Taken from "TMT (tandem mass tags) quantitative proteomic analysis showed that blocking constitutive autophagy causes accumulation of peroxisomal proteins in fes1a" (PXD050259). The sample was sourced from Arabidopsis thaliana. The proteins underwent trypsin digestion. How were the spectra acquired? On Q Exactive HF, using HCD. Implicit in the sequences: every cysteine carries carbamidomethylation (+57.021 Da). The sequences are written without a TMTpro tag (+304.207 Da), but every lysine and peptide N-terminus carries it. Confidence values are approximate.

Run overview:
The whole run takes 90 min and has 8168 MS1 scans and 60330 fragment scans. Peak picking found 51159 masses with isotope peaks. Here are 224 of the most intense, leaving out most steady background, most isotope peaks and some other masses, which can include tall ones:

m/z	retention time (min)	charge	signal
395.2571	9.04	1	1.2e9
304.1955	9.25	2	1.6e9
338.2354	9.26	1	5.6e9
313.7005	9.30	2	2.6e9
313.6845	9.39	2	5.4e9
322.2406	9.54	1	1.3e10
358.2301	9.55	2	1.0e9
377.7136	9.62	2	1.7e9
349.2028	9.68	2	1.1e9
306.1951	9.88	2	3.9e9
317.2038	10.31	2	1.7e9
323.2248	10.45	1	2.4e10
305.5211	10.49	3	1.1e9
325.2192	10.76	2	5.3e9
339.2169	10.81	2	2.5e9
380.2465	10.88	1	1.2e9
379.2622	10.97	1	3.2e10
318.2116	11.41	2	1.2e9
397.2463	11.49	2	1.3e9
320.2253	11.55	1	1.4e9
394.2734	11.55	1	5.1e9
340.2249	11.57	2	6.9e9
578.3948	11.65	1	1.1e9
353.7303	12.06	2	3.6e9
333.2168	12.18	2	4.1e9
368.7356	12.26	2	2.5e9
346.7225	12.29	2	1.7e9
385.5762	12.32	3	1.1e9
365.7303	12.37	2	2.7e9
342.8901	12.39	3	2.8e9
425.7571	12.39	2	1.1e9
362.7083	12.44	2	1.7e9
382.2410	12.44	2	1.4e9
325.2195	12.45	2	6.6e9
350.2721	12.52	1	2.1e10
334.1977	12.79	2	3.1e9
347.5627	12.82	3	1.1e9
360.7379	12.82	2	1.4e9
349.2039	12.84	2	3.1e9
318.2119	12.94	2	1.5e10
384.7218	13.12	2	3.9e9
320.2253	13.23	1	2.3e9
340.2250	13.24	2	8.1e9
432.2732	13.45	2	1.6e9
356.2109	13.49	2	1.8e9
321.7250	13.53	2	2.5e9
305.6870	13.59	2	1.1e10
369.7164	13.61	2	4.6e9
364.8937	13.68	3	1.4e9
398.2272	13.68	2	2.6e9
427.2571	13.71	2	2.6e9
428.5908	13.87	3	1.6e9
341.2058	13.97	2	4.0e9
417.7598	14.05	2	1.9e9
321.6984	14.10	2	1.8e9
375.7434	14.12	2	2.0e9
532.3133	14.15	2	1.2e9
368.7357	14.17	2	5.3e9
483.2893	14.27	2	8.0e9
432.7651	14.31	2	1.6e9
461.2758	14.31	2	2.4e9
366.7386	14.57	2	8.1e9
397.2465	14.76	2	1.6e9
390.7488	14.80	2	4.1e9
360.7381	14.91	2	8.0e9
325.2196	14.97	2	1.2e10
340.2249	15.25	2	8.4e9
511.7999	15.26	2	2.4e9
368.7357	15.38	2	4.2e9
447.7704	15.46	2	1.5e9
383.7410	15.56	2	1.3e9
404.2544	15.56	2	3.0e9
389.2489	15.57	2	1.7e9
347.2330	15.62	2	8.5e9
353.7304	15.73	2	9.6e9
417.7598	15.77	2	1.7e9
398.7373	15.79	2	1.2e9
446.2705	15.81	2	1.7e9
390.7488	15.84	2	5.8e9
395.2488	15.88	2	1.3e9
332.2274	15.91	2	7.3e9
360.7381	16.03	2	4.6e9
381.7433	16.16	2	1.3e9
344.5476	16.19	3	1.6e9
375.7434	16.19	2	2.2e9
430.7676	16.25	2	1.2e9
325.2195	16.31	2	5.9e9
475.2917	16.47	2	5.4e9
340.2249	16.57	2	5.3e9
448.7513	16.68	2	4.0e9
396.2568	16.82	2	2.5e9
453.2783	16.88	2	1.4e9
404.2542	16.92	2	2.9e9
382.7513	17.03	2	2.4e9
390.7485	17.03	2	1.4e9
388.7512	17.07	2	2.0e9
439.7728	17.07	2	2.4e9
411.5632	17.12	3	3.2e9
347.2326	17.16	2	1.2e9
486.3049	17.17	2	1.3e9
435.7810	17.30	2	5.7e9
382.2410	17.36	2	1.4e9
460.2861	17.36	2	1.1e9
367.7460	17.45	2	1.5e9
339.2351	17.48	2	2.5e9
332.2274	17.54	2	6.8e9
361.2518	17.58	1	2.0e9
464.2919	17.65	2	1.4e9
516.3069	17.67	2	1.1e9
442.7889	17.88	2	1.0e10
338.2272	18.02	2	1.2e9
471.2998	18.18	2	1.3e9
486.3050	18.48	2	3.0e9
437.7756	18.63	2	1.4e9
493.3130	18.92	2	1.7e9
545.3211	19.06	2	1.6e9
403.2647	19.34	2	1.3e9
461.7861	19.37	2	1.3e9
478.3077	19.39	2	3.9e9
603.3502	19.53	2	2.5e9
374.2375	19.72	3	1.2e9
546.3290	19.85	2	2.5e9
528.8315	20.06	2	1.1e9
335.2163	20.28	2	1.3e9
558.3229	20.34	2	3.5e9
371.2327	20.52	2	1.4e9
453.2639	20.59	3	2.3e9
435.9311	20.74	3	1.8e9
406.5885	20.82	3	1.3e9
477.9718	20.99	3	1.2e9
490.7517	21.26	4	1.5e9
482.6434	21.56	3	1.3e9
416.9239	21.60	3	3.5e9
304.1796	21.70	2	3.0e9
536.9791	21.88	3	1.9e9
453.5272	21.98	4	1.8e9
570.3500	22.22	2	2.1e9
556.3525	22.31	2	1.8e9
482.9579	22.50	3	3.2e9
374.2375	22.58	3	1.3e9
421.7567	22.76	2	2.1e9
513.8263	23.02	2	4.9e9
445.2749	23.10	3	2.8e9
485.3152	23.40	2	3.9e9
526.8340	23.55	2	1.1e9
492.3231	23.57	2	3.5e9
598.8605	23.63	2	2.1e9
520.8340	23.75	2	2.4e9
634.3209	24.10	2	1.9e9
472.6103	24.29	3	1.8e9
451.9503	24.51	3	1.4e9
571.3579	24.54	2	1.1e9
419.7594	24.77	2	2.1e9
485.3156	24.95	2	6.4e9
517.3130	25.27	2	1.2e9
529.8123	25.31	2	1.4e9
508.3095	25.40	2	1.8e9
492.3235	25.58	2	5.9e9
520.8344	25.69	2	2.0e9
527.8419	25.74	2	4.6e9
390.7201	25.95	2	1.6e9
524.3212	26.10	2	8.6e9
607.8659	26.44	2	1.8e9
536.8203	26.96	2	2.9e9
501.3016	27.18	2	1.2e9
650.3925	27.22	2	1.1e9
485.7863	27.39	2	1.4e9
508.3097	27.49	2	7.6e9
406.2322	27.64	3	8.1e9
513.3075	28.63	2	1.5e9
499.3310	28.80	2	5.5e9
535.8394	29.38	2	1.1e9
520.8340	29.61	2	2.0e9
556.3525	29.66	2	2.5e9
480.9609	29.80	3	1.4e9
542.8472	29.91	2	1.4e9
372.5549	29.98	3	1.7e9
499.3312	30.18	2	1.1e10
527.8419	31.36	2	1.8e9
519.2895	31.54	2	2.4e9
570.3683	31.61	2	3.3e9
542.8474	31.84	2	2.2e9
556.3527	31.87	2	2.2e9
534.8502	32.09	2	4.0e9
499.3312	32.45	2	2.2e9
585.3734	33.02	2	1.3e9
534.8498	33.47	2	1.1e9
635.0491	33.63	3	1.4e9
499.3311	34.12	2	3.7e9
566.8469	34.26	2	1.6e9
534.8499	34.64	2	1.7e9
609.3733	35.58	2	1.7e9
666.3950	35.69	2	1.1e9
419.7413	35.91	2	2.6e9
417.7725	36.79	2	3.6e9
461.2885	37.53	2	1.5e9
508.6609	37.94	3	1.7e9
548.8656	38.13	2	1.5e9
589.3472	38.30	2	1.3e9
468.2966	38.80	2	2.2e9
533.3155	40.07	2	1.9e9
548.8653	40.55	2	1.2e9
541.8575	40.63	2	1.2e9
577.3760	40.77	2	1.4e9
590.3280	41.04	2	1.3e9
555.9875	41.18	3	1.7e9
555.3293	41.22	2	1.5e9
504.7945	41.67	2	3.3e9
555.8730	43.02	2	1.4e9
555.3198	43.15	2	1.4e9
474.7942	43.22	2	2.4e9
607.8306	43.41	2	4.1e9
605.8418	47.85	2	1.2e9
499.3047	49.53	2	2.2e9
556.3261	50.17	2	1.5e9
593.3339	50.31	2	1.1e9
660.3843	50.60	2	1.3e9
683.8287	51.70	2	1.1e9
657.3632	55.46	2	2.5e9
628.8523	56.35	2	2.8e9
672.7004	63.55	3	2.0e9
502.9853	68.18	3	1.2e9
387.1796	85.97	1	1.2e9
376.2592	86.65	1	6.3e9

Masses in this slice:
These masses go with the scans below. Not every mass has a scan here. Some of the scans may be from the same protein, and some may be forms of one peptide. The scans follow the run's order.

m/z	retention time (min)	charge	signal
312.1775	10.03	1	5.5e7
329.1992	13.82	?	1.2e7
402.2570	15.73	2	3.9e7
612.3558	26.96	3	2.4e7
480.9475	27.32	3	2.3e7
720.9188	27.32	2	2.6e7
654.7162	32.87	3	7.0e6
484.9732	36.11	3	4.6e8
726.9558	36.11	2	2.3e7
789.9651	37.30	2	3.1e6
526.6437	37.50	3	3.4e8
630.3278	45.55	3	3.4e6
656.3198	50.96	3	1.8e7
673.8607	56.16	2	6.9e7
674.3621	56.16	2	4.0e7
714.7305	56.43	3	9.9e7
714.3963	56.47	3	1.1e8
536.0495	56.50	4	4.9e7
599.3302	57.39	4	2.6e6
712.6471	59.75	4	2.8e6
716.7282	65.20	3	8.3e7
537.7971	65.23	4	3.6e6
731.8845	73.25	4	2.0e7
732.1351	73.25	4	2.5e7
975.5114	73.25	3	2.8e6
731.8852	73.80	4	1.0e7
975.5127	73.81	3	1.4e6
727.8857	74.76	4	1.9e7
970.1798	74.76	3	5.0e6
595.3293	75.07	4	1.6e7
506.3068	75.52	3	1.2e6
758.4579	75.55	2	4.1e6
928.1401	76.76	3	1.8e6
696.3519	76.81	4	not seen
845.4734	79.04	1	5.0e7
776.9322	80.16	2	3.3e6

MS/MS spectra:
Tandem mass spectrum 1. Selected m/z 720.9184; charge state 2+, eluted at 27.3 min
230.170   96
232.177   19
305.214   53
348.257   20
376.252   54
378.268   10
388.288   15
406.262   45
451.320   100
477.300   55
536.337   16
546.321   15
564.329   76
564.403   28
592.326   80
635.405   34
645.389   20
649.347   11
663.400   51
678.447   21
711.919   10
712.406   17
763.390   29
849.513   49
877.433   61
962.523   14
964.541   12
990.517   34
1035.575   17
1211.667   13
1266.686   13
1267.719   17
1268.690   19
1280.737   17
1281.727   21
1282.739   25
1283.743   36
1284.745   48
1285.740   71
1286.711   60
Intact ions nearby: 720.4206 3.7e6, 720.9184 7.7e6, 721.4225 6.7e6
Likeliest peptide: TADGNNIK - 0.99
From: Threonine synthase 1, chloroplastic (TS1, Q9S7B5)
Identified fragments:
m/z 305.214: tag ion
m/z 378.268: a(1)
m/z 406.262: b(1)
m/z 451.320: y(1)
m/z 477.300: b(2)
m/z 564.329: a(3)
m/z 564.403: y(2)
m/z 592.326: b(3)
m/z 649.347: b(4)
m/z 678.447: y(3)
m/z 711.919: precursor-H2O^2
m/z 712.406: precursor-NH3^2
m/z 763.390: b(5)
m/z 849.513: y(5)
m/z 877.433: b(6)
m/z 962.523: a(7)
m/z 964.541: y(6)
m/z 990.517: b(7)
m/z 1035.575: y(7)

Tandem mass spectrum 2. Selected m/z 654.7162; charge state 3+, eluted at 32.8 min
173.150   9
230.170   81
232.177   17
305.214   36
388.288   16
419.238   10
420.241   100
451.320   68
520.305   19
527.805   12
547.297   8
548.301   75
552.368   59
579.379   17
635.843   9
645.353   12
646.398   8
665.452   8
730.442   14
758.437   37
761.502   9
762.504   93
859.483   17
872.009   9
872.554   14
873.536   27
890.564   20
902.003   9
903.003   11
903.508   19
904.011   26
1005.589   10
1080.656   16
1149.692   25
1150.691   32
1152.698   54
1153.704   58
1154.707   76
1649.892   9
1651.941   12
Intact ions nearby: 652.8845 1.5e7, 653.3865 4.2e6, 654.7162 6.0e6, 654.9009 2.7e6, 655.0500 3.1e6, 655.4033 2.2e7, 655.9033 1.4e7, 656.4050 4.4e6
Likeliest peptide: KSDDESLQK - 0.90
From: DnaJ protein ERDJ2B (ERDJ2B, F4JIN3)
Identified fragments:
m/z 305.214: tag ion
m/z 451.320: y(1)
m/z 527.805: b(4)^2
m/z 579.379: y(2)
m/z 635.843: b(6)^2

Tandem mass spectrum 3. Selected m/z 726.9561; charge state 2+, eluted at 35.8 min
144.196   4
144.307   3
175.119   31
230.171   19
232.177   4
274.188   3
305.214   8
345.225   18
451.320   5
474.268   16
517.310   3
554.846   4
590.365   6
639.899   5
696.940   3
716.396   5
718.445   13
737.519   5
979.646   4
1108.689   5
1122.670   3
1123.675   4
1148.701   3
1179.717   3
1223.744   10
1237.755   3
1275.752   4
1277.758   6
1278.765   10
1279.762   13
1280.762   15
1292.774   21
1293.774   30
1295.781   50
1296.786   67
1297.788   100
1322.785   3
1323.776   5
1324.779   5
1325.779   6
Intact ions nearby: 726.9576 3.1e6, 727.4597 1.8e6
Likeliest peptide: KLEEAVR - 0.80; alternatively KIEEAVR - 0.20
From: Elongation factor 1-beta 2 (At5g19510, Q9SCX3) (or a close relative)
Identified fragments (first sequence):
m/z 175.119: y(1)
m/z 274.188: y(2)
m/z 305.214: tag ion
m/z 345.225: y(3)
m/z 474.268: y(4)
m/z 554.846: b(4)^2
m/z 590.365: b(5)^2
m/z 639.899: b(6)^2
m/z 716.396: y(6)
m/z 718.445: precursor-NH3^2
m/z 737.519: b(1)
m/z 979.646: b(3)
m/z 1108.689: b(4)
m/z 1179.717: b(5)

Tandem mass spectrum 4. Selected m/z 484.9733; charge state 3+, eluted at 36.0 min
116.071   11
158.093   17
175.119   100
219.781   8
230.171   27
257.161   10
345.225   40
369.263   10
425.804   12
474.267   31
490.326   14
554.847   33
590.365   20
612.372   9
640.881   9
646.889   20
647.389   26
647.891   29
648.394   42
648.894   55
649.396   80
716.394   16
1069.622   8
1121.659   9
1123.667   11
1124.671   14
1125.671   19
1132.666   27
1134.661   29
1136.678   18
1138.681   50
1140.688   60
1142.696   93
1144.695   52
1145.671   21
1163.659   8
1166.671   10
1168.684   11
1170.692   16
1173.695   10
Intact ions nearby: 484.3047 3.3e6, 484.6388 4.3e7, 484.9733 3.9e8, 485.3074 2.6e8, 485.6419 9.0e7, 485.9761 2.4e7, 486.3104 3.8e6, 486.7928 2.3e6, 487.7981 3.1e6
Likeliest peptide: KLEEAVR - 0.80; alternatively KIEEAVR - 0.20
From: Elongation factor 1-beta 2 (At5g19510, Q9SCX3) (or a close relative)
Identified fragments (first sequence):
m/z 158.093: y(1)-NH3
m/z 175.119: y(1)
m/z 257.161: y(2)-NH3
m/z 345.225: y(3)
m/z 369.263: b(1)^2
m/z 425.804: b(2)^2
m/z 474.267: y(4)
m/z 490.326: b(3)^2
m/z 554.847: b(4)^2
m/z 590.365: b(5)^2
m/z 716.394: y(6)

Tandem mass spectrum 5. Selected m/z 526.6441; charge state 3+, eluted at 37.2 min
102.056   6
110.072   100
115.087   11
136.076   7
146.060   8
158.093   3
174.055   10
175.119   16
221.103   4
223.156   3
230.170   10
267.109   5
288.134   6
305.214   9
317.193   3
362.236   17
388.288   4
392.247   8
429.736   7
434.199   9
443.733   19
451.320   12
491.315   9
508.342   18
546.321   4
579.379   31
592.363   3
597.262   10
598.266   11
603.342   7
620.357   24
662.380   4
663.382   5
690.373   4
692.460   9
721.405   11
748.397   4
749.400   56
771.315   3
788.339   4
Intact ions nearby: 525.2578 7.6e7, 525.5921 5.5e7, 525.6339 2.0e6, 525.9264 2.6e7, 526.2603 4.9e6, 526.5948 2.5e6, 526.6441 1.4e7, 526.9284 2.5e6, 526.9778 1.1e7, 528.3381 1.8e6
Likeliest peptide: SVEEHLAGK - 0.99
From: Elongation factor 1-beta 2 (At5g19510, Q9SCX3)
Identified fragments:
m/z 102.056: imm. E
m/z 110.072: imm. H
m/z 267.109: internal-EH
m/z 305.214: tag ion
m/z 392.247: b(1)
m/z 443.733: b(5)^2
m/z 451.320: y(1)
m/z 491.315: b(2)
m/z 508.342: y(2)
m/z 579.379: y(3)
m/z 592.363: a(3)
m/z 620.357: b(3)
m/z 692.460: y(4)
m/z 721.405: a(4)
m/z 749.400: b(4)

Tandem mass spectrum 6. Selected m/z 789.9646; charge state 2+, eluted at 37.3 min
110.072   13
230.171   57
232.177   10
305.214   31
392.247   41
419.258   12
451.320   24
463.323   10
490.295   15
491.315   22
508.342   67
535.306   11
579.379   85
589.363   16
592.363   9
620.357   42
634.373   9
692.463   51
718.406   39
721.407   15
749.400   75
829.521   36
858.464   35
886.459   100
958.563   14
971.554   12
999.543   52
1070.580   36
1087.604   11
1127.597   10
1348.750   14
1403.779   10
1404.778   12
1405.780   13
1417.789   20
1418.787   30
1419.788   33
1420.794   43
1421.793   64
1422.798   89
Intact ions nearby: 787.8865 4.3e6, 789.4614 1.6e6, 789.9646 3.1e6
Likeliest peptide: SVEEHLAGK at M+1 - 0.99
From: Elongation factor 1-beta 2 (At5g19510, Q9SCX3)
Identified fragments:
m/z 110.072: imm. H
m/z 305.214: tag ion
m/z 392.247: b(1)
m/z 451.320: y(1)
m/z 463.323: a(2)
m/z 491.315: b(2)
m/z 508.342: y(2)
m/z 535.306: y(7)-H2O^2
m/z 579.379: y(3)
m/z 592.363: a(3)
m/z 620.357: b(3)
m/z 692.463: y(4)
m/z 721.407: a(4)
m/z 749.400: b(4)
m/z 829.521: y(5)
m/z 858.464: a(5)
m/z 886.459: b(5)
m/z 958.563: y(6)
m/z 971.554: a(6)
m/z 999.543: b(6)
m/z 1070.580: b(7)
m/z 1087.604: y(7)
m/z 1127.597: b(8)

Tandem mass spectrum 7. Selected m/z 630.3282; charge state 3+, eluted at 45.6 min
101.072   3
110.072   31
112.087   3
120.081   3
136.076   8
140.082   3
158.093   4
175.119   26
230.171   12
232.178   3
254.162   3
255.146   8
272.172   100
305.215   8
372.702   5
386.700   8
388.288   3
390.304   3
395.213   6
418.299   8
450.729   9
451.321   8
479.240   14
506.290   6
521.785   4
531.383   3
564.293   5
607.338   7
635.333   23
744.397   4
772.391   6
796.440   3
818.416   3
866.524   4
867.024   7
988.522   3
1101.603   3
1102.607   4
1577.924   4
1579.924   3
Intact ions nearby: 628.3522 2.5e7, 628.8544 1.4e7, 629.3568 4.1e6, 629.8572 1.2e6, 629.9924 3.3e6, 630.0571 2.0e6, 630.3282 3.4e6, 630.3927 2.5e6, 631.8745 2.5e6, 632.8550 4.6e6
Likeliest peptide: SNEHQGIGFLNDPR at M+1 - 0.99
From: Regulator of nonsense transcripts 1 homolog (UPF1, Q9FJR0)
Identified fragments:
m/z 101.072: imm. Q
m/z 110.072: imm. H
m/z 112.087: imm. R-NH3
m/z 120.081: imm. F
m/z 158.093: y(1)-NH3
m/z 175.119: y(1)
m/z 254.162: y(2)-H2O
m/z 255.146: y(2)-NH3
m/z 272.172: y(2)
m/z 305.215: tag ion
m/z 386.700: b(4)^2
m/z 450.729: b(5)^2
m/z 479.240: b(6)^2
m/z 506.290: b(2)
m/z 564.293: b(8)^2
m/z 607.338: a(3)
m/z 635.333: b(3)
m/z 744.397: a(4)
m/z 772.391: b(4)
m/z 818.416: y(7)
m/z 988.522: y(9)

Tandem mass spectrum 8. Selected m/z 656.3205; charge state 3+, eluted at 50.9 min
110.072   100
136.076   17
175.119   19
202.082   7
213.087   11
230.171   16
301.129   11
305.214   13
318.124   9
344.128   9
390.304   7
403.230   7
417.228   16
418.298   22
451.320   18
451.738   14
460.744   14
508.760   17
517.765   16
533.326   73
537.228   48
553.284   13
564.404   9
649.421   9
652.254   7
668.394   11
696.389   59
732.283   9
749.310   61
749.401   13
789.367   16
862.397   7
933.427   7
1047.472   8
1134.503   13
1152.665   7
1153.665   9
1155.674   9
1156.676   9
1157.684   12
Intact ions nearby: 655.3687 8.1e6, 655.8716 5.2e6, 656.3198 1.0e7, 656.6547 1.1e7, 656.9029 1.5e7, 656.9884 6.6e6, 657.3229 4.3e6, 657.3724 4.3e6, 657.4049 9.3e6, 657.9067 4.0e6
Likeliest peptide: IDYHSNAIPDMACR - 0.99
From: Threonine synthase 1, chloroplastic (TS1, Q9S7B5)
Identified fragments:
m/z 110.072: imm. H
m/z 136.076: imm. Y
m/z 175.119: y(1)
m/z 202.082: internal-SN
m/z 213.087: internal-PD
m/z 301.129: internal-YH
m/z 305.214: tag ion
m/z 318.124: y(2)-NH3
m/z 344.128: internal-PDM
m/z 390.304: a(1)
m/z 417.228: b(4)^2
m/z 418.298: b(1)
m/z 451.738: b(5)-H2O^2
m/z 460.744: b(5)^2
m/z 508.760: b(6)-H2O^2
m/z 517.765: b(6)^2
m/z 533.326: b(2)
m/z 537.228: y(4)
m/z 553.284: b(7)^2
m/z 652.254: y(5)
m/z 668.394: a(3)
m/z 696.389: b(3)
m/z 732.283: y(6)-NH3
m/z 749.310: y(6)
m/z 862.397: y(7)
m/z 933.427: y(8)
m/z 1047.472: y(9)
m/z 1134.503: y(10)

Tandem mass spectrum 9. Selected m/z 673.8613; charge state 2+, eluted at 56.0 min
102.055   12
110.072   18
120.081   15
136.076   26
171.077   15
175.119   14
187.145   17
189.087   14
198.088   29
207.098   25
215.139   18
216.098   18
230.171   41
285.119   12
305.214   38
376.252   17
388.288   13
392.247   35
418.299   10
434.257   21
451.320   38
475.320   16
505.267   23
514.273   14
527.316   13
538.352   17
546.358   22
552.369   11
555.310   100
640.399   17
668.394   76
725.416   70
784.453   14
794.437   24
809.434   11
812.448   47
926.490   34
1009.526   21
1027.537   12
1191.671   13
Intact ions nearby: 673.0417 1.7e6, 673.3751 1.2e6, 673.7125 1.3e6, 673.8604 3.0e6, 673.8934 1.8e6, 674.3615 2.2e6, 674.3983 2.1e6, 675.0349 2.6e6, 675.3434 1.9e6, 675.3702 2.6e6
Likeliest peptide: SYLGSNTLTS - 0.99
From: Threonine synthase 1, chloroplastic (TS1, Q9S7B5)
Identified fragments:
m/z 136.076: imm. Y
m/z 187.145: internal-TL-CO
m/z 189.087: y(2)-H2O
m/z 198.088: internal-NT-H2O
m/z 207.098: y(2)
m/z 215.139: internal-TL
m/z 216.098: internal-NT
m/z 305.214: tag ion
m/z 392.247: b(1)
m/z 527.316: a(2)
m/z 555.310: b(2)
m/z 640.399: a(3)
m/z 668.394: b(3)
m/z 725.416: b(4)
m/z 784.453: a(5)
m/z 794.437: b(5)-H2O
m/z 812.448: b(5)
m/z 926.490: b(6)
m/z 1009.526: b(7)-H2O
m/z 1027.537: b(7)

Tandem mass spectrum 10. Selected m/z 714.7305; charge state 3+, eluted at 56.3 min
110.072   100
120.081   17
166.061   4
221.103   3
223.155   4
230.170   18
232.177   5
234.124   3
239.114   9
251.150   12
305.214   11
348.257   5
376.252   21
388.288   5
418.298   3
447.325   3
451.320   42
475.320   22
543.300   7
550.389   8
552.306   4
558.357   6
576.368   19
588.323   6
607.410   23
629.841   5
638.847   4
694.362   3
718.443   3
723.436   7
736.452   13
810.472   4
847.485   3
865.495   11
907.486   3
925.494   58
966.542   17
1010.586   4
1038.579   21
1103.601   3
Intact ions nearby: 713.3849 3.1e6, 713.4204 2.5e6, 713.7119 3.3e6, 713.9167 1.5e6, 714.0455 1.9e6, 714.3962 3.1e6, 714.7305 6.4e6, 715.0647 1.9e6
Likeliest peptide: AVTFSDLHTEEGVK at M+1 - 0.99
From: Elongation factor 1-beta 2 (At5g19510, Q9SCX3)
Identified fragments:
m/z 110.072: imm. H
m/z 120.081: imm. F
m/z 221.103: internal-HT-H2O
m/z 223.155: internal-LH-CO
m/z 239.114: internal-HT
m/z 251.150: internal-LH
m/z 305.214: tag ion
m/z 348.257: a(1)
m/z 376.252: b(1)
m/z 447.325: a(2)
m/z 451.320: y(1)
m/z 475.320: b(2)
m/z 543.300: y(7)-H2O^2
m/z 550.389: y(2)
m/z 552.306: y(7)^2
m/z 558.357: b(3)-H2O
m/z 576.368: b(3)
m/z 588.323: b(8)^2
m/z 607.410: y(3)
m/z 629.841: b(9)-H2O^2
m/z 638.847: b(9)^2
m/z 694.362: b(10)-H2O^2
m/z 718.443: y(4)-H2O
m/z 723.436: b(4)
m/z 736.452: y(4)
m/z 810.472: b(5)
m/z 847.485: y(5)-H2O
m/z 865.495: y(5)
m/z 907.486: b(6)-H2O
m/z 925.494: b(6)
m/z 966.542: y(6)
m/z 1010.586: a(7)
m/z 1038.579: b(7)
m/z 1103.601: y(7)

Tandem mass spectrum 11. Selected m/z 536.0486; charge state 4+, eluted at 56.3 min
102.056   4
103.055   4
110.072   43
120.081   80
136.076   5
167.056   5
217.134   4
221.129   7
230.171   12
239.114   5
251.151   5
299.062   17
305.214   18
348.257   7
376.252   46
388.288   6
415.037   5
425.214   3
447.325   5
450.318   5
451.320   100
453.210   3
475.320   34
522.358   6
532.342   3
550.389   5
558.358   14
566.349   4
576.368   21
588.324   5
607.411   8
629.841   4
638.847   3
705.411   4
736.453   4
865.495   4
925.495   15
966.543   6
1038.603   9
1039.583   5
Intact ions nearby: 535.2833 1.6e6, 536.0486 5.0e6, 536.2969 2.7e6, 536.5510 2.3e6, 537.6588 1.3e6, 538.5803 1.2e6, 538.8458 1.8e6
Likeliest peptide: AVTFSDLHTEEGVK - 0.99
From: Elongation factor 1-beta 2 (At5g19510, Q9SCX3)
Identified fragments:
m/z 102.056: imm. E
m/z 110.072: imm. H
m/z 120.081: imm. F
m/z 239.114: internal-HT
m/z 251.151: internal-LH
m/z 305.214: tag ion
m/z 348.257: a(1)
m/z 376.252: b(1)
m/z 447.325: a(2)
m/z 451.320: y(1)
m/z 453.210: internal-SDLH
m/z 475.320: b(2)
m/z 550.389: y(2)
m/z 558.358: b(3)-H2O
m/z 576.368: b(3)
m/z 588.324: b(8)^2
m/z 607.411: y(3)
m/z 629.841: b(9)-H2O^2
m/z 638.847: b(9)^2
m/z 736.453: y(4)
m/z 865.495: y(5)
m/z 925.495: b(6)
m/z 966.543: y(6)

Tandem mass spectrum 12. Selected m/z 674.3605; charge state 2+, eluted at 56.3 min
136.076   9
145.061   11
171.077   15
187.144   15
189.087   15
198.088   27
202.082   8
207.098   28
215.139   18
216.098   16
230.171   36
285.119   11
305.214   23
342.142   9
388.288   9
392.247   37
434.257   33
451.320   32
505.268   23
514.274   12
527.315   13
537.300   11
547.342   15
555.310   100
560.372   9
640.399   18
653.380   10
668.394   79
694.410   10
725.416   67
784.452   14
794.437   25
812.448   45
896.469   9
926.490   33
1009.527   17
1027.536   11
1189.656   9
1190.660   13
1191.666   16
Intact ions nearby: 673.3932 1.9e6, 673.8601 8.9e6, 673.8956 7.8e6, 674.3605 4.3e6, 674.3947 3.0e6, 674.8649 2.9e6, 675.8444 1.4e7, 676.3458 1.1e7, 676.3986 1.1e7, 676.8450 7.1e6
Likeliest peptide: SYLGSNTLTS at M+1 - 0.99
From: Threonine synthase 1, chloroplastic (TS1, Q9S7B5)
Identified fragments:
m/z 136.076: imm. Y
m/z 145.061: internal-GS
m/z 187.144: internal-TL-CO
m/z 189.087: y(2)-H2O
m/z 198.088: internal-NT-H2O
m/z 202.082: internal-SN
m/z 207.098: y(2)
m/z 215.139: internal-TL
m/z 216.098: internal-NT
m/z 305.214: tag ion
m/z 392.247: b(1)
m/z 527.315: a(2)
m/z 537.300: b(2)-H2O
m/z 555.310: b(2)
m/z 640.399: a(3)
m/z 668.394: b(3)
m/z 725.416: b(4)
m/z 784.452: a(5)
m/z 794.437: b(5)-H2O
m/z 812.448: b(5)
m/z 926.490: b(6)
m/z 1009.527: b(7)-H2O
m/z 1027.536: b(7)

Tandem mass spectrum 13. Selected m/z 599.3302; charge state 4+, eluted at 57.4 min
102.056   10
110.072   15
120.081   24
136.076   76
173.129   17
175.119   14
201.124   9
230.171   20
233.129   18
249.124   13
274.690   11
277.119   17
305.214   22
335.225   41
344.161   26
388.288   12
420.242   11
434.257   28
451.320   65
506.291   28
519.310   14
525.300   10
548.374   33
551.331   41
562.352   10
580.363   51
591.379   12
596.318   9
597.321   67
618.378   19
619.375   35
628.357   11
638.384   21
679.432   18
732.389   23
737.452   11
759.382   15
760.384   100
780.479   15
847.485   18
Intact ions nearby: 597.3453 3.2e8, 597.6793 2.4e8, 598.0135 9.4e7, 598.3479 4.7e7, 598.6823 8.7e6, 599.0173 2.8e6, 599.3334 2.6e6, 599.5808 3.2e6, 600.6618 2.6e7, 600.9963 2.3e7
Likeliest peptide: SGGLLDVEHDM(+15.99)EALKR - 0.90
From: Threonine synthase 1, chloroplastic (TS1, Q9S7B5)
Identified fragments:
m/z 102.056: imm. E
m/z 110.072: imm. H
m/z 175.119: y(1)
m/z 305.214: tag ion
m/z 506.291: b(3)
m/z 525.300: y(6)-H2O^2
m/z 591.379: a(4)
m/z 619.375: b(4)
m/z 847.485: b(6)

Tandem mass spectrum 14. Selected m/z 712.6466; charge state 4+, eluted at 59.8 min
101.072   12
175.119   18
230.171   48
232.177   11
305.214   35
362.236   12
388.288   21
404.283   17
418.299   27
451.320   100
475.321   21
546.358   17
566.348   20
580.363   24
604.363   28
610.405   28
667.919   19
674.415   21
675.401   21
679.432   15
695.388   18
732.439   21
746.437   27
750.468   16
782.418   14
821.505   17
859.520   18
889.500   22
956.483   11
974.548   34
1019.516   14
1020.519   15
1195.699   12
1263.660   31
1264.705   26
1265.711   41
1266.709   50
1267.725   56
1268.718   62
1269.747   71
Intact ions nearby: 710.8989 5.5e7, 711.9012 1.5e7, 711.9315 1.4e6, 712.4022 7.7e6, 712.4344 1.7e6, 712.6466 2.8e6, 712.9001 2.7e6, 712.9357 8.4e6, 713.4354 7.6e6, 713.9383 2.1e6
Likeliest peptide: LQQLKDEQGELSSSDEK at M+1 - 0.99
From: Regulator of nonsense transcripts 1 homolog (UPF1, Q9FJR0)
Identified fragments:
m/z 101.072: imm. Q
m/z 305.214: tag ion
m/z 418.299: b(1)
m/z 451.320: y(1)
m/z 546.358: b(2)
m/z 580.363: y(2)
m/z 610.405: b(5)^2
m/z 667.919: b(6)^2
m/z 674.415: b(3)
m/z 695.388: y(3)
m/z 732.439: b(7)^2
m/z 782.418: y(4)
m/z 889.500: b(10)^2
m/z 956.483: y(6)

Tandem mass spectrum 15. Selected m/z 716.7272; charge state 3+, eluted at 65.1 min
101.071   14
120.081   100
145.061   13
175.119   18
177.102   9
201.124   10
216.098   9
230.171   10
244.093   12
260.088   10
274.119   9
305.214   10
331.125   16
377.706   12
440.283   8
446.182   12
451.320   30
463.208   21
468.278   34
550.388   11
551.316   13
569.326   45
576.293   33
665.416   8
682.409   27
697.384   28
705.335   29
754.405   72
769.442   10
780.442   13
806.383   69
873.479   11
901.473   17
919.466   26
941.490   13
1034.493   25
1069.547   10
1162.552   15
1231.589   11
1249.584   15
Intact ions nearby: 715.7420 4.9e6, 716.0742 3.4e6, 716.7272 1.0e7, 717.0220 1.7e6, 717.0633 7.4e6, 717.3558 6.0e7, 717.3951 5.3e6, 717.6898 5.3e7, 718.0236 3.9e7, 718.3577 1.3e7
Likeliest peptide: TYISGDQLSVDDVK - 0.98
From: Elongation factor 1-beta 2 (At5g19510, Q9SCX3) (or a close relative)
Identified fragments:
m/z 101.071: imm. Q
m/z 260.088: internal-SGD
m/z 305.214: tag ion
m/z 451.320: y(1)
m/z 550.388: y(2)
m/z 551.316: b(2)-H2O
m/z 569.326: b(2)
m/z 665.416: y(3)
m/z 682.409: b(3)
m/z 769.442: b(4)
m/z 780.442: y(4)
m/z 941.490: b(6)
m/z 1069.547: b(7)
Probably co-isolated: YTQGFSGADITEICQR/3 at m/z 717.36, with y(1) 175.119, y(3) 463.208, y(4) 576.293, b(3) 697.384, y(5) 705.335, b(4) 754.405, y(6) 806.383, b(5) 901.473, y(7) 919.466, y(8) 1034.493, y(10) 1162.552, b(9) 1231.589, y(11) 1249.584

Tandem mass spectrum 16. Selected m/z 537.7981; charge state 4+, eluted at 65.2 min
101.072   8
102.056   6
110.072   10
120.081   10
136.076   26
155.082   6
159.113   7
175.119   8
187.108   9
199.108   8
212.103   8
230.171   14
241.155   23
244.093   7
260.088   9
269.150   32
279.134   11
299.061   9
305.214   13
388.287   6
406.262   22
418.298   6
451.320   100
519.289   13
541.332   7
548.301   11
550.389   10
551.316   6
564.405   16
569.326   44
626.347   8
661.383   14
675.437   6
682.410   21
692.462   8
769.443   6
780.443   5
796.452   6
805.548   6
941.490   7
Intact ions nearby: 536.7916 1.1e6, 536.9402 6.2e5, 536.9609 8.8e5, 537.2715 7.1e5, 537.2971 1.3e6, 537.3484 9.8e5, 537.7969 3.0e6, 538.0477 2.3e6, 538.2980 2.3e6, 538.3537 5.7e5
The same neutral mass as scan 15, in a different charge state and at about the same time. Shared peaks include that scan's b(2), b(3), b(4), b(6), y(1), y(2) and y(4).
Likeliest peptide: TYISGDQLSVDDVK - 0.99
From: Elongation factor 1-beta 2 (At5g19510, Q9SCX3) (or a close relative)
Identified fragments:
m/z 101.072: imm. Q
m/z 136.076: imm. Y
m/z 159.113: internal-SV-CO
m/z 187.108: internal-SV
m/z 244.093: internal-DQ
m/z 260.088: internal-SGD
m/z 305.214: tag ion
m/z 406.262: b(1)
m/z 451.320: y(1)
m/z 541.332: a(2)
m/z 550.389: y(2)
m/z 551.316: b(2)-H2O
m/z 569.326: b(2)
m/z 682.410: b(3)
m/z 769.443: b(4)
m/z 780.443: y(4)
m/z 941.490: b(6)

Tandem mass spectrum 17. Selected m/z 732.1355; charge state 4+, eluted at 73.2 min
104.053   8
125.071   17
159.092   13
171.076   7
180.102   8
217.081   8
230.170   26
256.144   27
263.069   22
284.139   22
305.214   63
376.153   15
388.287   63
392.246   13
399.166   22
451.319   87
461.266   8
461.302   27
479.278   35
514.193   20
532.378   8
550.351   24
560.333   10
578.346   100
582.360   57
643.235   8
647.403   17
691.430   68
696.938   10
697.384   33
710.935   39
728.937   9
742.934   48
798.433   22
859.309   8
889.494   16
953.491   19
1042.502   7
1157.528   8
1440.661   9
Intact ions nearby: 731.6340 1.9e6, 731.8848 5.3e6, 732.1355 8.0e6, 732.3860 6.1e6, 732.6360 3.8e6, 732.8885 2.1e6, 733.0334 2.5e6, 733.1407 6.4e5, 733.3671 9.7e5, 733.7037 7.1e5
Likeliest peptide: SSVLM(+15.99)DVKPWDDETDMK at M+1 - 0.99
From: Elongation factor 1-beta 2 (At5g19510, Q9SCX3)
Identified fragments:
m/z 104.053: imm. M
m/z 159.092: imm. W
m/z 217.081: internal-TD
m/z 256.144: internal-PW-CO
m/z 263.069: internal-M(+15.99)D
m/z 284.139: internal-PW
m/z 305.214: tag ion
m/z 376.153: internal-LM(+15.99)D
m/z 392.246: b(1)
m/z 399.166: internal-PWD
m/z 451.319: y(1)
m/z 461.266: b(2)-H2O
m/z 479.278: b(2)
m/z 514.193: internal-PWDD
m/z 532.378: internal-VK
m/z 550.351: a(3)
m/z 560.333: b(3)-H2O
m/z 578.346: b(3)
m/z 582.360: y(2)
m/z 643.235: internal-PWDDE
m/z 647.403: internal-DVK
m/z 691.430: b(4)
m/z 697.384: y(3)
m/z 742.934: b(8)^2
m/z 798.433: y(4)
m/z 889.494: b(6)-CH4SO
m/z 953.491: b(6)
m/z 1042.502: y(6)
m/z 1157.528: y(7)
m/z 1440.661: y(9)

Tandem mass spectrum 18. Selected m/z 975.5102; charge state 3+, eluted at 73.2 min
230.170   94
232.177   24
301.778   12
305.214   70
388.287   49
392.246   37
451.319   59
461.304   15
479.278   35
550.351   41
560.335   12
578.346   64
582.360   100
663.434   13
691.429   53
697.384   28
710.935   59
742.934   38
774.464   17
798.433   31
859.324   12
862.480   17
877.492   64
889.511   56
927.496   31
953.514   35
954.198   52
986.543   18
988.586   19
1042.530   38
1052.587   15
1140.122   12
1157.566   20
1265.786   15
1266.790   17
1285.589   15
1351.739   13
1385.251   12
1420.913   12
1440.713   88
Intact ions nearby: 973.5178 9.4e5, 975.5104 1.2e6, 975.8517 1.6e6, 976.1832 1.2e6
Likeliest peptide: SSVLM(+15.99)DVKPWDDETDMK - 0.99
From: Elongation factor 1-beta 2 (At5g19510, Q9SCX3)
Identified fragments:
m/z 305.214: tag ion
m/z 392.246: b(1)
m/z 451.319: y(1)
m/z 479.278: b(2)
m/z 550.351: a(3)
m/z 560.335: b(3)-H2O
m/z 578.346: b(3)
m/z 582.360: y(2)
m/z 663.434: a(4)
m/z 691.429: b(4)
m/z 697.384: y(3)
m/z 742.934: b(8)^2
m/z 774.464: b(5)-CH4SO
m/z 798.433: y(4)

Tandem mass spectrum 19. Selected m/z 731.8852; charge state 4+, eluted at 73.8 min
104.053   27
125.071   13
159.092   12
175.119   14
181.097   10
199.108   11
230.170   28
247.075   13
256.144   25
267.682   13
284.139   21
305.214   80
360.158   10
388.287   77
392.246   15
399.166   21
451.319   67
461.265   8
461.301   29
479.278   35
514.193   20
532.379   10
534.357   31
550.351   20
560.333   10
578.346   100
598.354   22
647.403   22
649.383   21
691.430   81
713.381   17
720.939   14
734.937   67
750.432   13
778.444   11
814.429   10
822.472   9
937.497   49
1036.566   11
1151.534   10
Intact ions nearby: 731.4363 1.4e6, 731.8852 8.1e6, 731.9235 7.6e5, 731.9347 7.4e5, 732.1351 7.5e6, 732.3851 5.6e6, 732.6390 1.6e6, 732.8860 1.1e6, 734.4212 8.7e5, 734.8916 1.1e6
Same neutral mass as scan 18, at another charge. A modification may sit on another residue here, which would move the fragments between the two sites. The peaks in common include that scan's b(1), b(2), b(3), b(4) and y(1).
Likeliest peptide: SSVLMDVKPWDDETDM(+15.99)K - 0.99
From: Elongation factor 1-beta 2 (At5g19510, Q9SCX3)
Identified fragments:
m/z 104.053: imm. M
m/z 159.092: imm. W
m/z 247.075: internal-MD
m/z 256.144: internal-PW-CO
m/z 284.139: internal-PW
m/z 305.214: tag ion
m/z 360.158: internal-LMD
m/z 392.246: b(1)
m/z 399.166: internal-PWD
m/z 451.319: y(1)
m/z 461.265: b(2)-H2O
m/z 479.278: b(2)
m/z 514.193: internal-PWDD
m/z 532.379: internal-VK
m/z 534.357: y(2)-CH4SO
m/z 550.351: a(3)
m/z 560.333: b(3)-H2O
m/z 578.346: b(3)
m/z 598.354: y(2)
m/z 647.403: internal-DVK
m/z 649.383: y(3)-CH4SO
m/z 691.430: b(4)
m/z 713.381: y(3)
m/z 734.937: b(8)^2
m/z 750.432: y(4)-CH4SO
m/z 778.444: internal-MDVK
m/z 814.429: y(4)
m/z 822.472: b(5)
m/z 937.497: b(6)
m/z 1036.566: b(7)

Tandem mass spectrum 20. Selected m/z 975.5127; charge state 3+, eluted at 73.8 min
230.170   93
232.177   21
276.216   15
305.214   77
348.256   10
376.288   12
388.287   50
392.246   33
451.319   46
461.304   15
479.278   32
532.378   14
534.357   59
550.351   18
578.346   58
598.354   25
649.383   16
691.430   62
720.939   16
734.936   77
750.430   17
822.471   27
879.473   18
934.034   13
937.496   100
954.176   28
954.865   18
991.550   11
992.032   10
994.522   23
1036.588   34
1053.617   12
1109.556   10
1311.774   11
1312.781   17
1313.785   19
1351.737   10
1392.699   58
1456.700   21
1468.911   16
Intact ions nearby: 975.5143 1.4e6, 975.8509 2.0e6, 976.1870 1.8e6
The same neutral mass as scan 19, in a different charge state and at about the same time. The peaks in common include that scan's b(2), b(3), b(4), b(5), b(6), b(8)^2, y(1) and y(2).
Likeliest peptide: SSVLMDVKPWDDETDM(+15.99)K - 0.99
From: Elongation factor 1-beta 2 (At5g19510, Q9SCX3)
Identified fragments:
m/z 305.214: tag ion
m/z 392.246: b(1)
m/z 451.319: y(1)
m/z 479.278: b(2)
m/z 532.378: internal-VK
m/z 534.357: y(2)-CH4SO
m/z 550.351: a(3)
m/z 578.346: b(3)
m/z 598.354: y(2)
m/z 649.383: y(3)-CH4SO
m/z 691.430: b(4)
m/z 734.936: b(8)^2
m/z 750.430: y(4)-CH4SO
m/z 822.471: b(5)
m/z 879.473: y(5)-CH4SO
m/z 937.496: b(6)
m/z 954.176: precursor-CH4SO^3
m/z 994.522: y(11)^2

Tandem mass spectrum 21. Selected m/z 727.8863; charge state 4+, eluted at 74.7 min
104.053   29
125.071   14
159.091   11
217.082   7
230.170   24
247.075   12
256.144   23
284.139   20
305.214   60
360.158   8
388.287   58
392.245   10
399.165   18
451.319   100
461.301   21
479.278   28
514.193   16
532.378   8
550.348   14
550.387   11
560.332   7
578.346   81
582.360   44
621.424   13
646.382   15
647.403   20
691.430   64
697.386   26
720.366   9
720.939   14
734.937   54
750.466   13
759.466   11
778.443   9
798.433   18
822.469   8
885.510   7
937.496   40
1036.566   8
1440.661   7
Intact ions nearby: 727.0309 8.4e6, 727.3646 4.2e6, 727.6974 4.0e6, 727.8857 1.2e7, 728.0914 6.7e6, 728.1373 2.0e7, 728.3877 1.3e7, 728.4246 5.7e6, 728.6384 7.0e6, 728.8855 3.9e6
Compared with scan 18, the neutral mass is about 15.99 Da lighter. Shared peaks include that scan's b(1), b(2), b(3), b(4), y(1), y(2), y(3) and y(4). Shifted by that mass, divided by the ion's charge: that scan's b(8)^2 to 734.937.
Likeliest peptide: SSVLMDVKPWDDETDMK - 0.99
From: Elongation factor 1-beta 2 (At5g19510, Q9SCX3)
Identified fragments:
m/z 104.053: imm. M
m/z 159.091: imm. W
m/z 217.082: internal-TD
m/z 247.075: internal-MD
m/z 256.144: internal-PW-CO
m/z 284.139: internal-PW
m/z 305.214: tag ion
m/z 360.158: internal-LMD
m/z 392.245: b(1)
m/z 399.165: internal-PWD
m/z 451.319: y(1)
m/z 479.278: b(2)
m/z 514.193: internal-PWDD
m/z 532.378: internal-VK
m/z 550.348: a(3)
m/z 560.332: b(3)-H2O
m/z 578.346: b(3)
m/z 582.360: y(2)
m/z 647.403: internal-DVK
m/z 691.430: b(4)
m/z 697.386: y(3)
m/z 734.937: b(8)^2
m/z 778.443: internal-MDVK
m/z 798.433: y(4)
m/z 822.469: b(5)
m/z 937.496: b(6)
m/z 1036.566: b(7)
m/z 1440.661: y(9)
Probably co-isolated: VNQIGSVTESIEAVK/3 at m/z 728.09, with y(2) 550.387, y(3) 621.424, b(3) 646.382, y(4) 750.466, b(4) 759.466

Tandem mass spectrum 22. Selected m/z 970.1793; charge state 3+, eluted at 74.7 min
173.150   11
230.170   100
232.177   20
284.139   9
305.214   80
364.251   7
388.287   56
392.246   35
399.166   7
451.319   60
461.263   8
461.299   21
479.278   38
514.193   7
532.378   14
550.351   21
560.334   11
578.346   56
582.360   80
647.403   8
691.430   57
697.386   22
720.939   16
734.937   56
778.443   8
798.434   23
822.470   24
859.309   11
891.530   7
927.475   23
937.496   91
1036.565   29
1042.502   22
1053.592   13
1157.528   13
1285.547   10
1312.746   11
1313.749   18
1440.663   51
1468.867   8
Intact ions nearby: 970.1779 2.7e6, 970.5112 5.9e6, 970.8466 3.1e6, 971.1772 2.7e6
The same neutral mass as scan 21, at another charge and at about the same time. Shared peaks include that scan's b(6), b(7), b(8)^2, y(1), y(2), y(3), y(4) and y(9).
Likeliest peptide: SSVLMDVKPWDDETDMK - 0.99
From: Elongation factor 1-beta 2 (At5g19510, Q9SCX3)
Identified fragments:
m/z 284.139: internal-PW
m/z 305.214: tag ion
m/z 364.251: a(1)
m/z 392.246: b(1)
m/z 399.166: internal-PWD
m/z 451.319: y(1)
m/z 461.263: b(2)-H2O
m/z 479.278: b(2)
m/z 514.193: internal-PWDD
m/z 532.378: internal-VK
m/z 550.351: a(3)
m/z 560.334: b(3)-H2O
m/z 578.346: b(3)
m/z 582.360: y(2)
m/z 647.403: internal-DVK
m/z 691.430: b(4)
m/z 697.386: y(3)
m/z 734.937: b(8)^2
m/z 778.443: internal-MDVK
m/z 798.434: y(4)
m/z 822.470: b(5)
m/z 927.475: y(5)
m/z 937.496: b(6)
m/z 1036.565: b(7)
m/z 1042.502: y(6)
m/z 1157.528: y(7)
m/z 1440.663: y(9)
m/z 1468.867: b(8)

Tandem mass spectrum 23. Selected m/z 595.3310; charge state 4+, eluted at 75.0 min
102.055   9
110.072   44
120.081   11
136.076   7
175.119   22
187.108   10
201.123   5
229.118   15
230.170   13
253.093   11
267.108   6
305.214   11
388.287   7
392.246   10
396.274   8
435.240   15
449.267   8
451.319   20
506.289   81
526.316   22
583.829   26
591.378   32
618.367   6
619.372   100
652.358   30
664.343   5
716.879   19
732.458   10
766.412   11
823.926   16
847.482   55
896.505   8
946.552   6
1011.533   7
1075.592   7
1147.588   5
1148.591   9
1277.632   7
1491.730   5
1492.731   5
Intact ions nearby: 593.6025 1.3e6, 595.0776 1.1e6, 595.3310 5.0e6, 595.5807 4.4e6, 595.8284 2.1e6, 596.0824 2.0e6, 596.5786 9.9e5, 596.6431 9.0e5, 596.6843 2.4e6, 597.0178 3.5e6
Relative to scan 13, the neutral mass is about 16.00 Da lighter. Shared peaks include scan 13's b(3), b(4), b(6) and y(1).
Likeliest peptide: SGGLLDVEHDMEALKR - 0.99
From: Threonine synthase 1, chloroplastic (TS1, Q9S7B5)
Identified fragments:
m/z 102.055: imm. E
m/z 110.072: imm. H
m/z 175.119: y(1)
m/z 201.123: internal-LD-CO
m/z 229.118: internal-LD
m/z 253.093: internal-HD
m/z 267.108: internal-EH
m/z 305.214: tag ion
m/z 392.246: b(1)
m/z 396.274: y(4)^2
m/z 435.240: y(8)^3
m/z 449.267: b(2)
m/z 506.289: b(3)
m/z 526.316: y(6)^2
m/z 583.829: y(7)^2
m/z 591.378: a(4)
m/z 619.372: b(4)
m/z 652.358: y(8)^2
m/z 664.343: b(10)^2
m/z 716.879: y(9)^2
m/z 732.458: b(5)
m/z 766.412: y(10)^2
m/z 823.926: y(11)^2
m/z 847.482: b(6)
m/z 946.552: b(7)
m/z 1075.592: b(8)

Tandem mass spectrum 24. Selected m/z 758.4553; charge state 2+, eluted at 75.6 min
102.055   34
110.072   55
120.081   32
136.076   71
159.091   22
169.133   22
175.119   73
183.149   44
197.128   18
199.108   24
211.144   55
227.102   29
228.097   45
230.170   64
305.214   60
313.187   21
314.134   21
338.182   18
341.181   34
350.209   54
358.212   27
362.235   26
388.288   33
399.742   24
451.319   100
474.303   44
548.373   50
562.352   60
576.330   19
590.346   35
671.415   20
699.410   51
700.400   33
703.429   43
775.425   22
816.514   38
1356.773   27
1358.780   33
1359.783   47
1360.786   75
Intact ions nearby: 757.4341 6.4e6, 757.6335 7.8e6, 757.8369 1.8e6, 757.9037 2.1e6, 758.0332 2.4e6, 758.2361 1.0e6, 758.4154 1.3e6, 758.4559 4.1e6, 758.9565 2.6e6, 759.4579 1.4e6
Likeliest peptide: GVELLPESLVR - 0.99
From: At5g10830 (At5g10830, Q9LEV6)
Identified fragments:
m/z 102.055: imm. E
m/z 175.119: y(1)
m/z 305.214: tag ion
m/z 314.134: internal-PES
m/z 362.235: b(1)
m/z 474.303: y(4)
m/z 562.352: a(3)
m/z 590.346: b(3)
m/z 700.400: y(6)
m/z 703.429: b(4)
m/z 816.514: b(5)

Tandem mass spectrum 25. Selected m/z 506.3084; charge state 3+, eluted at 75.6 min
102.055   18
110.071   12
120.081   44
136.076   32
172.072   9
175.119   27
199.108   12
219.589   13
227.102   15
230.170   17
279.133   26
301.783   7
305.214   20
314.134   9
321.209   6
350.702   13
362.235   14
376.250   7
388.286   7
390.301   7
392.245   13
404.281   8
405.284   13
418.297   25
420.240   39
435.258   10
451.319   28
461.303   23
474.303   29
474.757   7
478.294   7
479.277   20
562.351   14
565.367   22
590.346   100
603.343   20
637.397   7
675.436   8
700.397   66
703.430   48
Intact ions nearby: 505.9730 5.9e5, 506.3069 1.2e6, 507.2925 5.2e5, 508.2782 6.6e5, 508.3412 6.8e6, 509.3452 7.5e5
Likeliest peptide: GVELLPESLVR at M+1 - 0.99
From: At5g10830 (At5g10830, Q9LEV6)
Identified fragments:
m/z 102.055: imm. E
m/z 175.119: y(1)
m/z 199.108: internal-PE-CO
m/z 227.102: internal-PE
m/z 305.214: tag ion
m/z 314.134: internal-PES
m/z 350.702: y(6)^2
m/z 362.235: b(1)
m/z 461.303: b(2)
m/z 474.303: y(4)
m/z 562.351: a(3)
m/z 590.346: b(3)
m/z 603.343: y(5)
m/z 675.436: a(4)
m/z 700.397: y(6)
m/z 703.430: b(4)

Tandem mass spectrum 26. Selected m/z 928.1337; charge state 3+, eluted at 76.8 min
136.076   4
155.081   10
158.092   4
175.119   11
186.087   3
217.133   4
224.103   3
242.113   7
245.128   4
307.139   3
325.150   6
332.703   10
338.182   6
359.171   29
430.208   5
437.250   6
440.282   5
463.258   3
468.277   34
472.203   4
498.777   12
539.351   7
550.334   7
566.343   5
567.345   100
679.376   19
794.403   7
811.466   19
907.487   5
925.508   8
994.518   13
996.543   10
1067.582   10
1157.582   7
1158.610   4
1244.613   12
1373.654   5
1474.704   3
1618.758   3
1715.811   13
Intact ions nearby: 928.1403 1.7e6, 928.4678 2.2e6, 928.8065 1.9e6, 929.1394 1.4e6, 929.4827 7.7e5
Likeliest peptide: YVPFNAAPGSTESYSLDEIVYR - 0.99
From: Threonine synthase 1, chloroplastic (TS1, Q9S7B5)
Identified fragments:
m/z 136.076: imm. Y
m/z 155.081: internal-PG
m/z 158.092: y(1)-NH3
m/z 175.119: y(1)
m/z 186.087: internal-NA
m/z 217.133: internal-PF-CO
m/z 224.103: internal-PGS-H2O
m/z 242.113: internal-PGS
m/z 245.128: internal-PF
m/z 338.182: y(2)
m/z 359.171: internal-PFN
m/z 430.208: internal-PFNA
m/z 437.250: y(3)
m/z 440.282: a(1)
m/z 468.277: b(1)
m/z 472.203: internal-PGSTE
m/z 539.351: a(2)
m/z 550.334: y(4)
m/z 567.345: b(2)
m/z 679.376: y(5)
m/z 794.403: y(6)
m/z 811.466: b(4)
m/z 907.487: y(7)
m/z 925.508: b(5)
m/z 994.518: y(8)
m/z 996.543: b(6)
m/z 1067.582: b(7)
m/z 1157.582: y(9)
m/z 1244.613: y(10)
m/z 1373.654: y(11)
m/z 1474.704: y(12)
m/z 1618.758: y(14)
m/z 1715.811: y(15)

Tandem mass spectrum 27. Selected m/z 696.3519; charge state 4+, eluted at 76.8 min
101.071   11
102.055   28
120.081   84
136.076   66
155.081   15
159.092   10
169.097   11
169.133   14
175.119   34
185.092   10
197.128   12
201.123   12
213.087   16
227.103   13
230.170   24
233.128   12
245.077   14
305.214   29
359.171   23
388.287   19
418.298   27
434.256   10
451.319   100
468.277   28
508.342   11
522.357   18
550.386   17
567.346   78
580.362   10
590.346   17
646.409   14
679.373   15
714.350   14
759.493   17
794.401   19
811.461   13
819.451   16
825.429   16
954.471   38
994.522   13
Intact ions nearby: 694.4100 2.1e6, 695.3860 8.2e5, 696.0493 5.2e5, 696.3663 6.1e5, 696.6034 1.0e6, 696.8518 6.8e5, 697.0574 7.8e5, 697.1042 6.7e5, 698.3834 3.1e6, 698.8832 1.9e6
Same neutral mass as scan 26, in a different charge state and at about the same time. The peaks in common include that scan's b(1), b(2), b(4), y(1), y(5), y(6) and y(8).
Likeliest peptide: YVPFNAAPGSTESYSLDEIVYR - 0.90
From: Threonine synthase 1, chloroplastic (TS1, Q9S7B5)
Identified fragments:
m/z 102.055: imm. E
m/z 120.081: imm. F
m/z 136.076: imm. Y
m/z 175.119: y(1)
m/z 305.214: tag ion
m/z 359.171: internal-PFN
m/z 468.277: b(1)
m/z 567.346: b(2)
m/z 679.373: y(5)
m/z 794.401: y(6)
m/z 811.461: b(4)
m/z 994.522: y(8)

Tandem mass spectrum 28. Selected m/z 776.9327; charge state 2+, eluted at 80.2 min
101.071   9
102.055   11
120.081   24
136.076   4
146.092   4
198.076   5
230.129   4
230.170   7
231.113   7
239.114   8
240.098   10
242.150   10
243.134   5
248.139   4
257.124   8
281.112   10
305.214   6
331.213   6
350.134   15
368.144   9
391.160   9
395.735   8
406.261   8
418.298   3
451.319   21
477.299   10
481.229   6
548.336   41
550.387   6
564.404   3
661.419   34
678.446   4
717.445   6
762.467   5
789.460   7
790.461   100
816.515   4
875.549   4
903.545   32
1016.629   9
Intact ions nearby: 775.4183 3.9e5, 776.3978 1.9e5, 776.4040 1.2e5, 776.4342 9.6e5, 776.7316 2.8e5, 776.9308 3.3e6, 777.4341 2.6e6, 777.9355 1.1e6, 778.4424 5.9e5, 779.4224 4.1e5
Likeliest peptide: TAAIEILQQFD - 0.99
From: Threonine synthase 1, chloroplastic (TS1, Q9S7B5)
Identified fragments:
m/z 101.071: imm. Q
m/z 102.055: imm. E
m/z 120.081: imm. F
m/z 242.150: internal-LQ
m/z 243.134: internal-IE
m/z 257.124: internal-QQ
m/z 281.112: y(2)
m/z 305.214: tag ion
m/z 391.160: y(3)-H2O
m/z 406.261: b(1)
m/z 477.299: b(2)
m/z 548.336: b(3)
m/z 661.419: b(4)
m/z 762.467: a(5)
m/z 790.461: b(5)
m/z 875.549: a(6)
m/z 903.545: b(6)
m/z 1016.629: b(7)

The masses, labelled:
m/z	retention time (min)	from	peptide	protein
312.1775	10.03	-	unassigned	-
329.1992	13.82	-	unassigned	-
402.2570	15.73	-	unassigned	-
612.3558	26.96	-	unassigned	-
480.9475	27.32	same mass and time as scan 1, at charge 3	TADGNNIK	TS1
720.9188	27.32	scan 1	TADGNNIK	TS1
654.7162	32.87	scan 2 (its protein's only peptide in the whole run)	KSDDESLQK	ERDJ2B (rests on one peptide)
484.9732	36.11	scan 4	KLEEAVR (I or L uncertain)	At5g19510 (or a close relative)
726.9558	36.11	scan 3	KLEEAVR (I or L uncertain)	At5g19510 (or a close relative)
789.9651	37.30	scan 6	SVEEHLAGK at M+1	At5g19510
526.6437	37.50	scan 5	SVEEHLAGK	At5g19510
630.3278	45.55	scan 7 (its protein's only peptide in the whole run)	SNEHQGIGFLNDPR at M+1	UPF1 (rests on one peptide)
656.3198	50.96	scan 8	IDYHSNAIPDMACR	TS1
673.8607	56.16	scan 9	SYLGSNTLTS	TS1
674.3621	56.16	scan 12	SYLGSNTLTS at M+1	TS1
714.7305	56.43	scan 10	AVTFSDLHTEEGVK at M+1	At5g19510
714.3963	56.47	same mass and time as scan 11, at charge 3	AVTFSDLHTEEGVK	At5g19510
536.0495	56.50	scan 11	AVTFSDLHTEEGVK	At5g19510
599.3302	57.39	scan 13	SGGLLDVEHDM(+15.99)EALKR	TS1
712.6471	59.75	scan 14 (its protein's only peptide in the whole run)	LQQLKDEQGELSSSDEK at M+1	UPF1 (rests on one peptide)
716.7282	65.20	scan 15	TYISGDQLSVDDVK	At5g19510 (or a close relative)
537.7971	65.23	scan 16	TYISGDQLSVDDVK	At5g19510 (or a close relative)
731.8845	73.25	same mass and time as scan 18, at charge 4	SSVLM(+15.99)DVKPWDDETDMK	At5g19510
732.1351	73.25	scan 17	SSVLM(+15.99)DVKPWDDETDMK at M+1	At5g19510
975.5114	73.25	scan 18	SSVLM(+15.99)DVKPWDDETDMK	At5g19510
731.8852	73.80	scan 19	SSVLMDVKPWDDETDM(+15.99)K	At5g19510
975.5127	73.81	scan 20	SSVLMDVKPWDDETDM(+15.99)K	At5g19510
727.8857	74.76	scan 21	SSVLMDVKPWDDETDMK	At5g19510
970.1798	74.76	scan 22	SSVLMDVKPWDDETDMK	At5g19510
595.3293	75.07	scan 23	SGGLLDVEHDMEALKR	TS1
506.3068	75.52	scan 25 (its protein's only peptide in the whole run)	GVELLPESLVR at M+1	At5g10830 (Q9LEV6) (rests on one peptide)
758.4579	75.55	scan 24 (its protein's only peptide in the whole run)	GVELLPESLVR	At5g10830 (Q9LEV6) (rests on one peptide)
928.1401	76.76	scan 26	YVPFNAAPGSTESYSLDEIVYR	TS1
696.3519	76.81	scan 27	YVPFNAAPGSTESYSLDEIVYR	TS1
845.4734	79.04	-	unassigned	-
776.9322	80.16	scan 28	TAAIEILQQFD	TS1

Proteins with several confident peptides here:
- Scans 1, 8, 9, 12, 13, 23, 26, 27 and 28: 6 peptides of Threonine synthase 1, chloroplastic (TS1, Q9S7B5). These scans cover residues 40-47, 83-104, 107-122, 313-323, 483-496 and 517-526 of its 526 residues.
- Scans 3, 4, 5, 6, 10, 11, 15, 16, 17, 18, 19, 20, 21 and 22: 5 peptides of Elongation factor 1-beta 2 (At5g19510, Q9SCX3). These scans cover residues 2-38 and 136-159 of its 224 residues. 2 of the peptides could also come from a close relative.
- Scans 7 and 14: 2 peptides of Regulator of nonsense transcripts 1 homolog (UPF1, Q9FJR0). These scans cover residues 597-613 and 864-877 of its 1254 residues.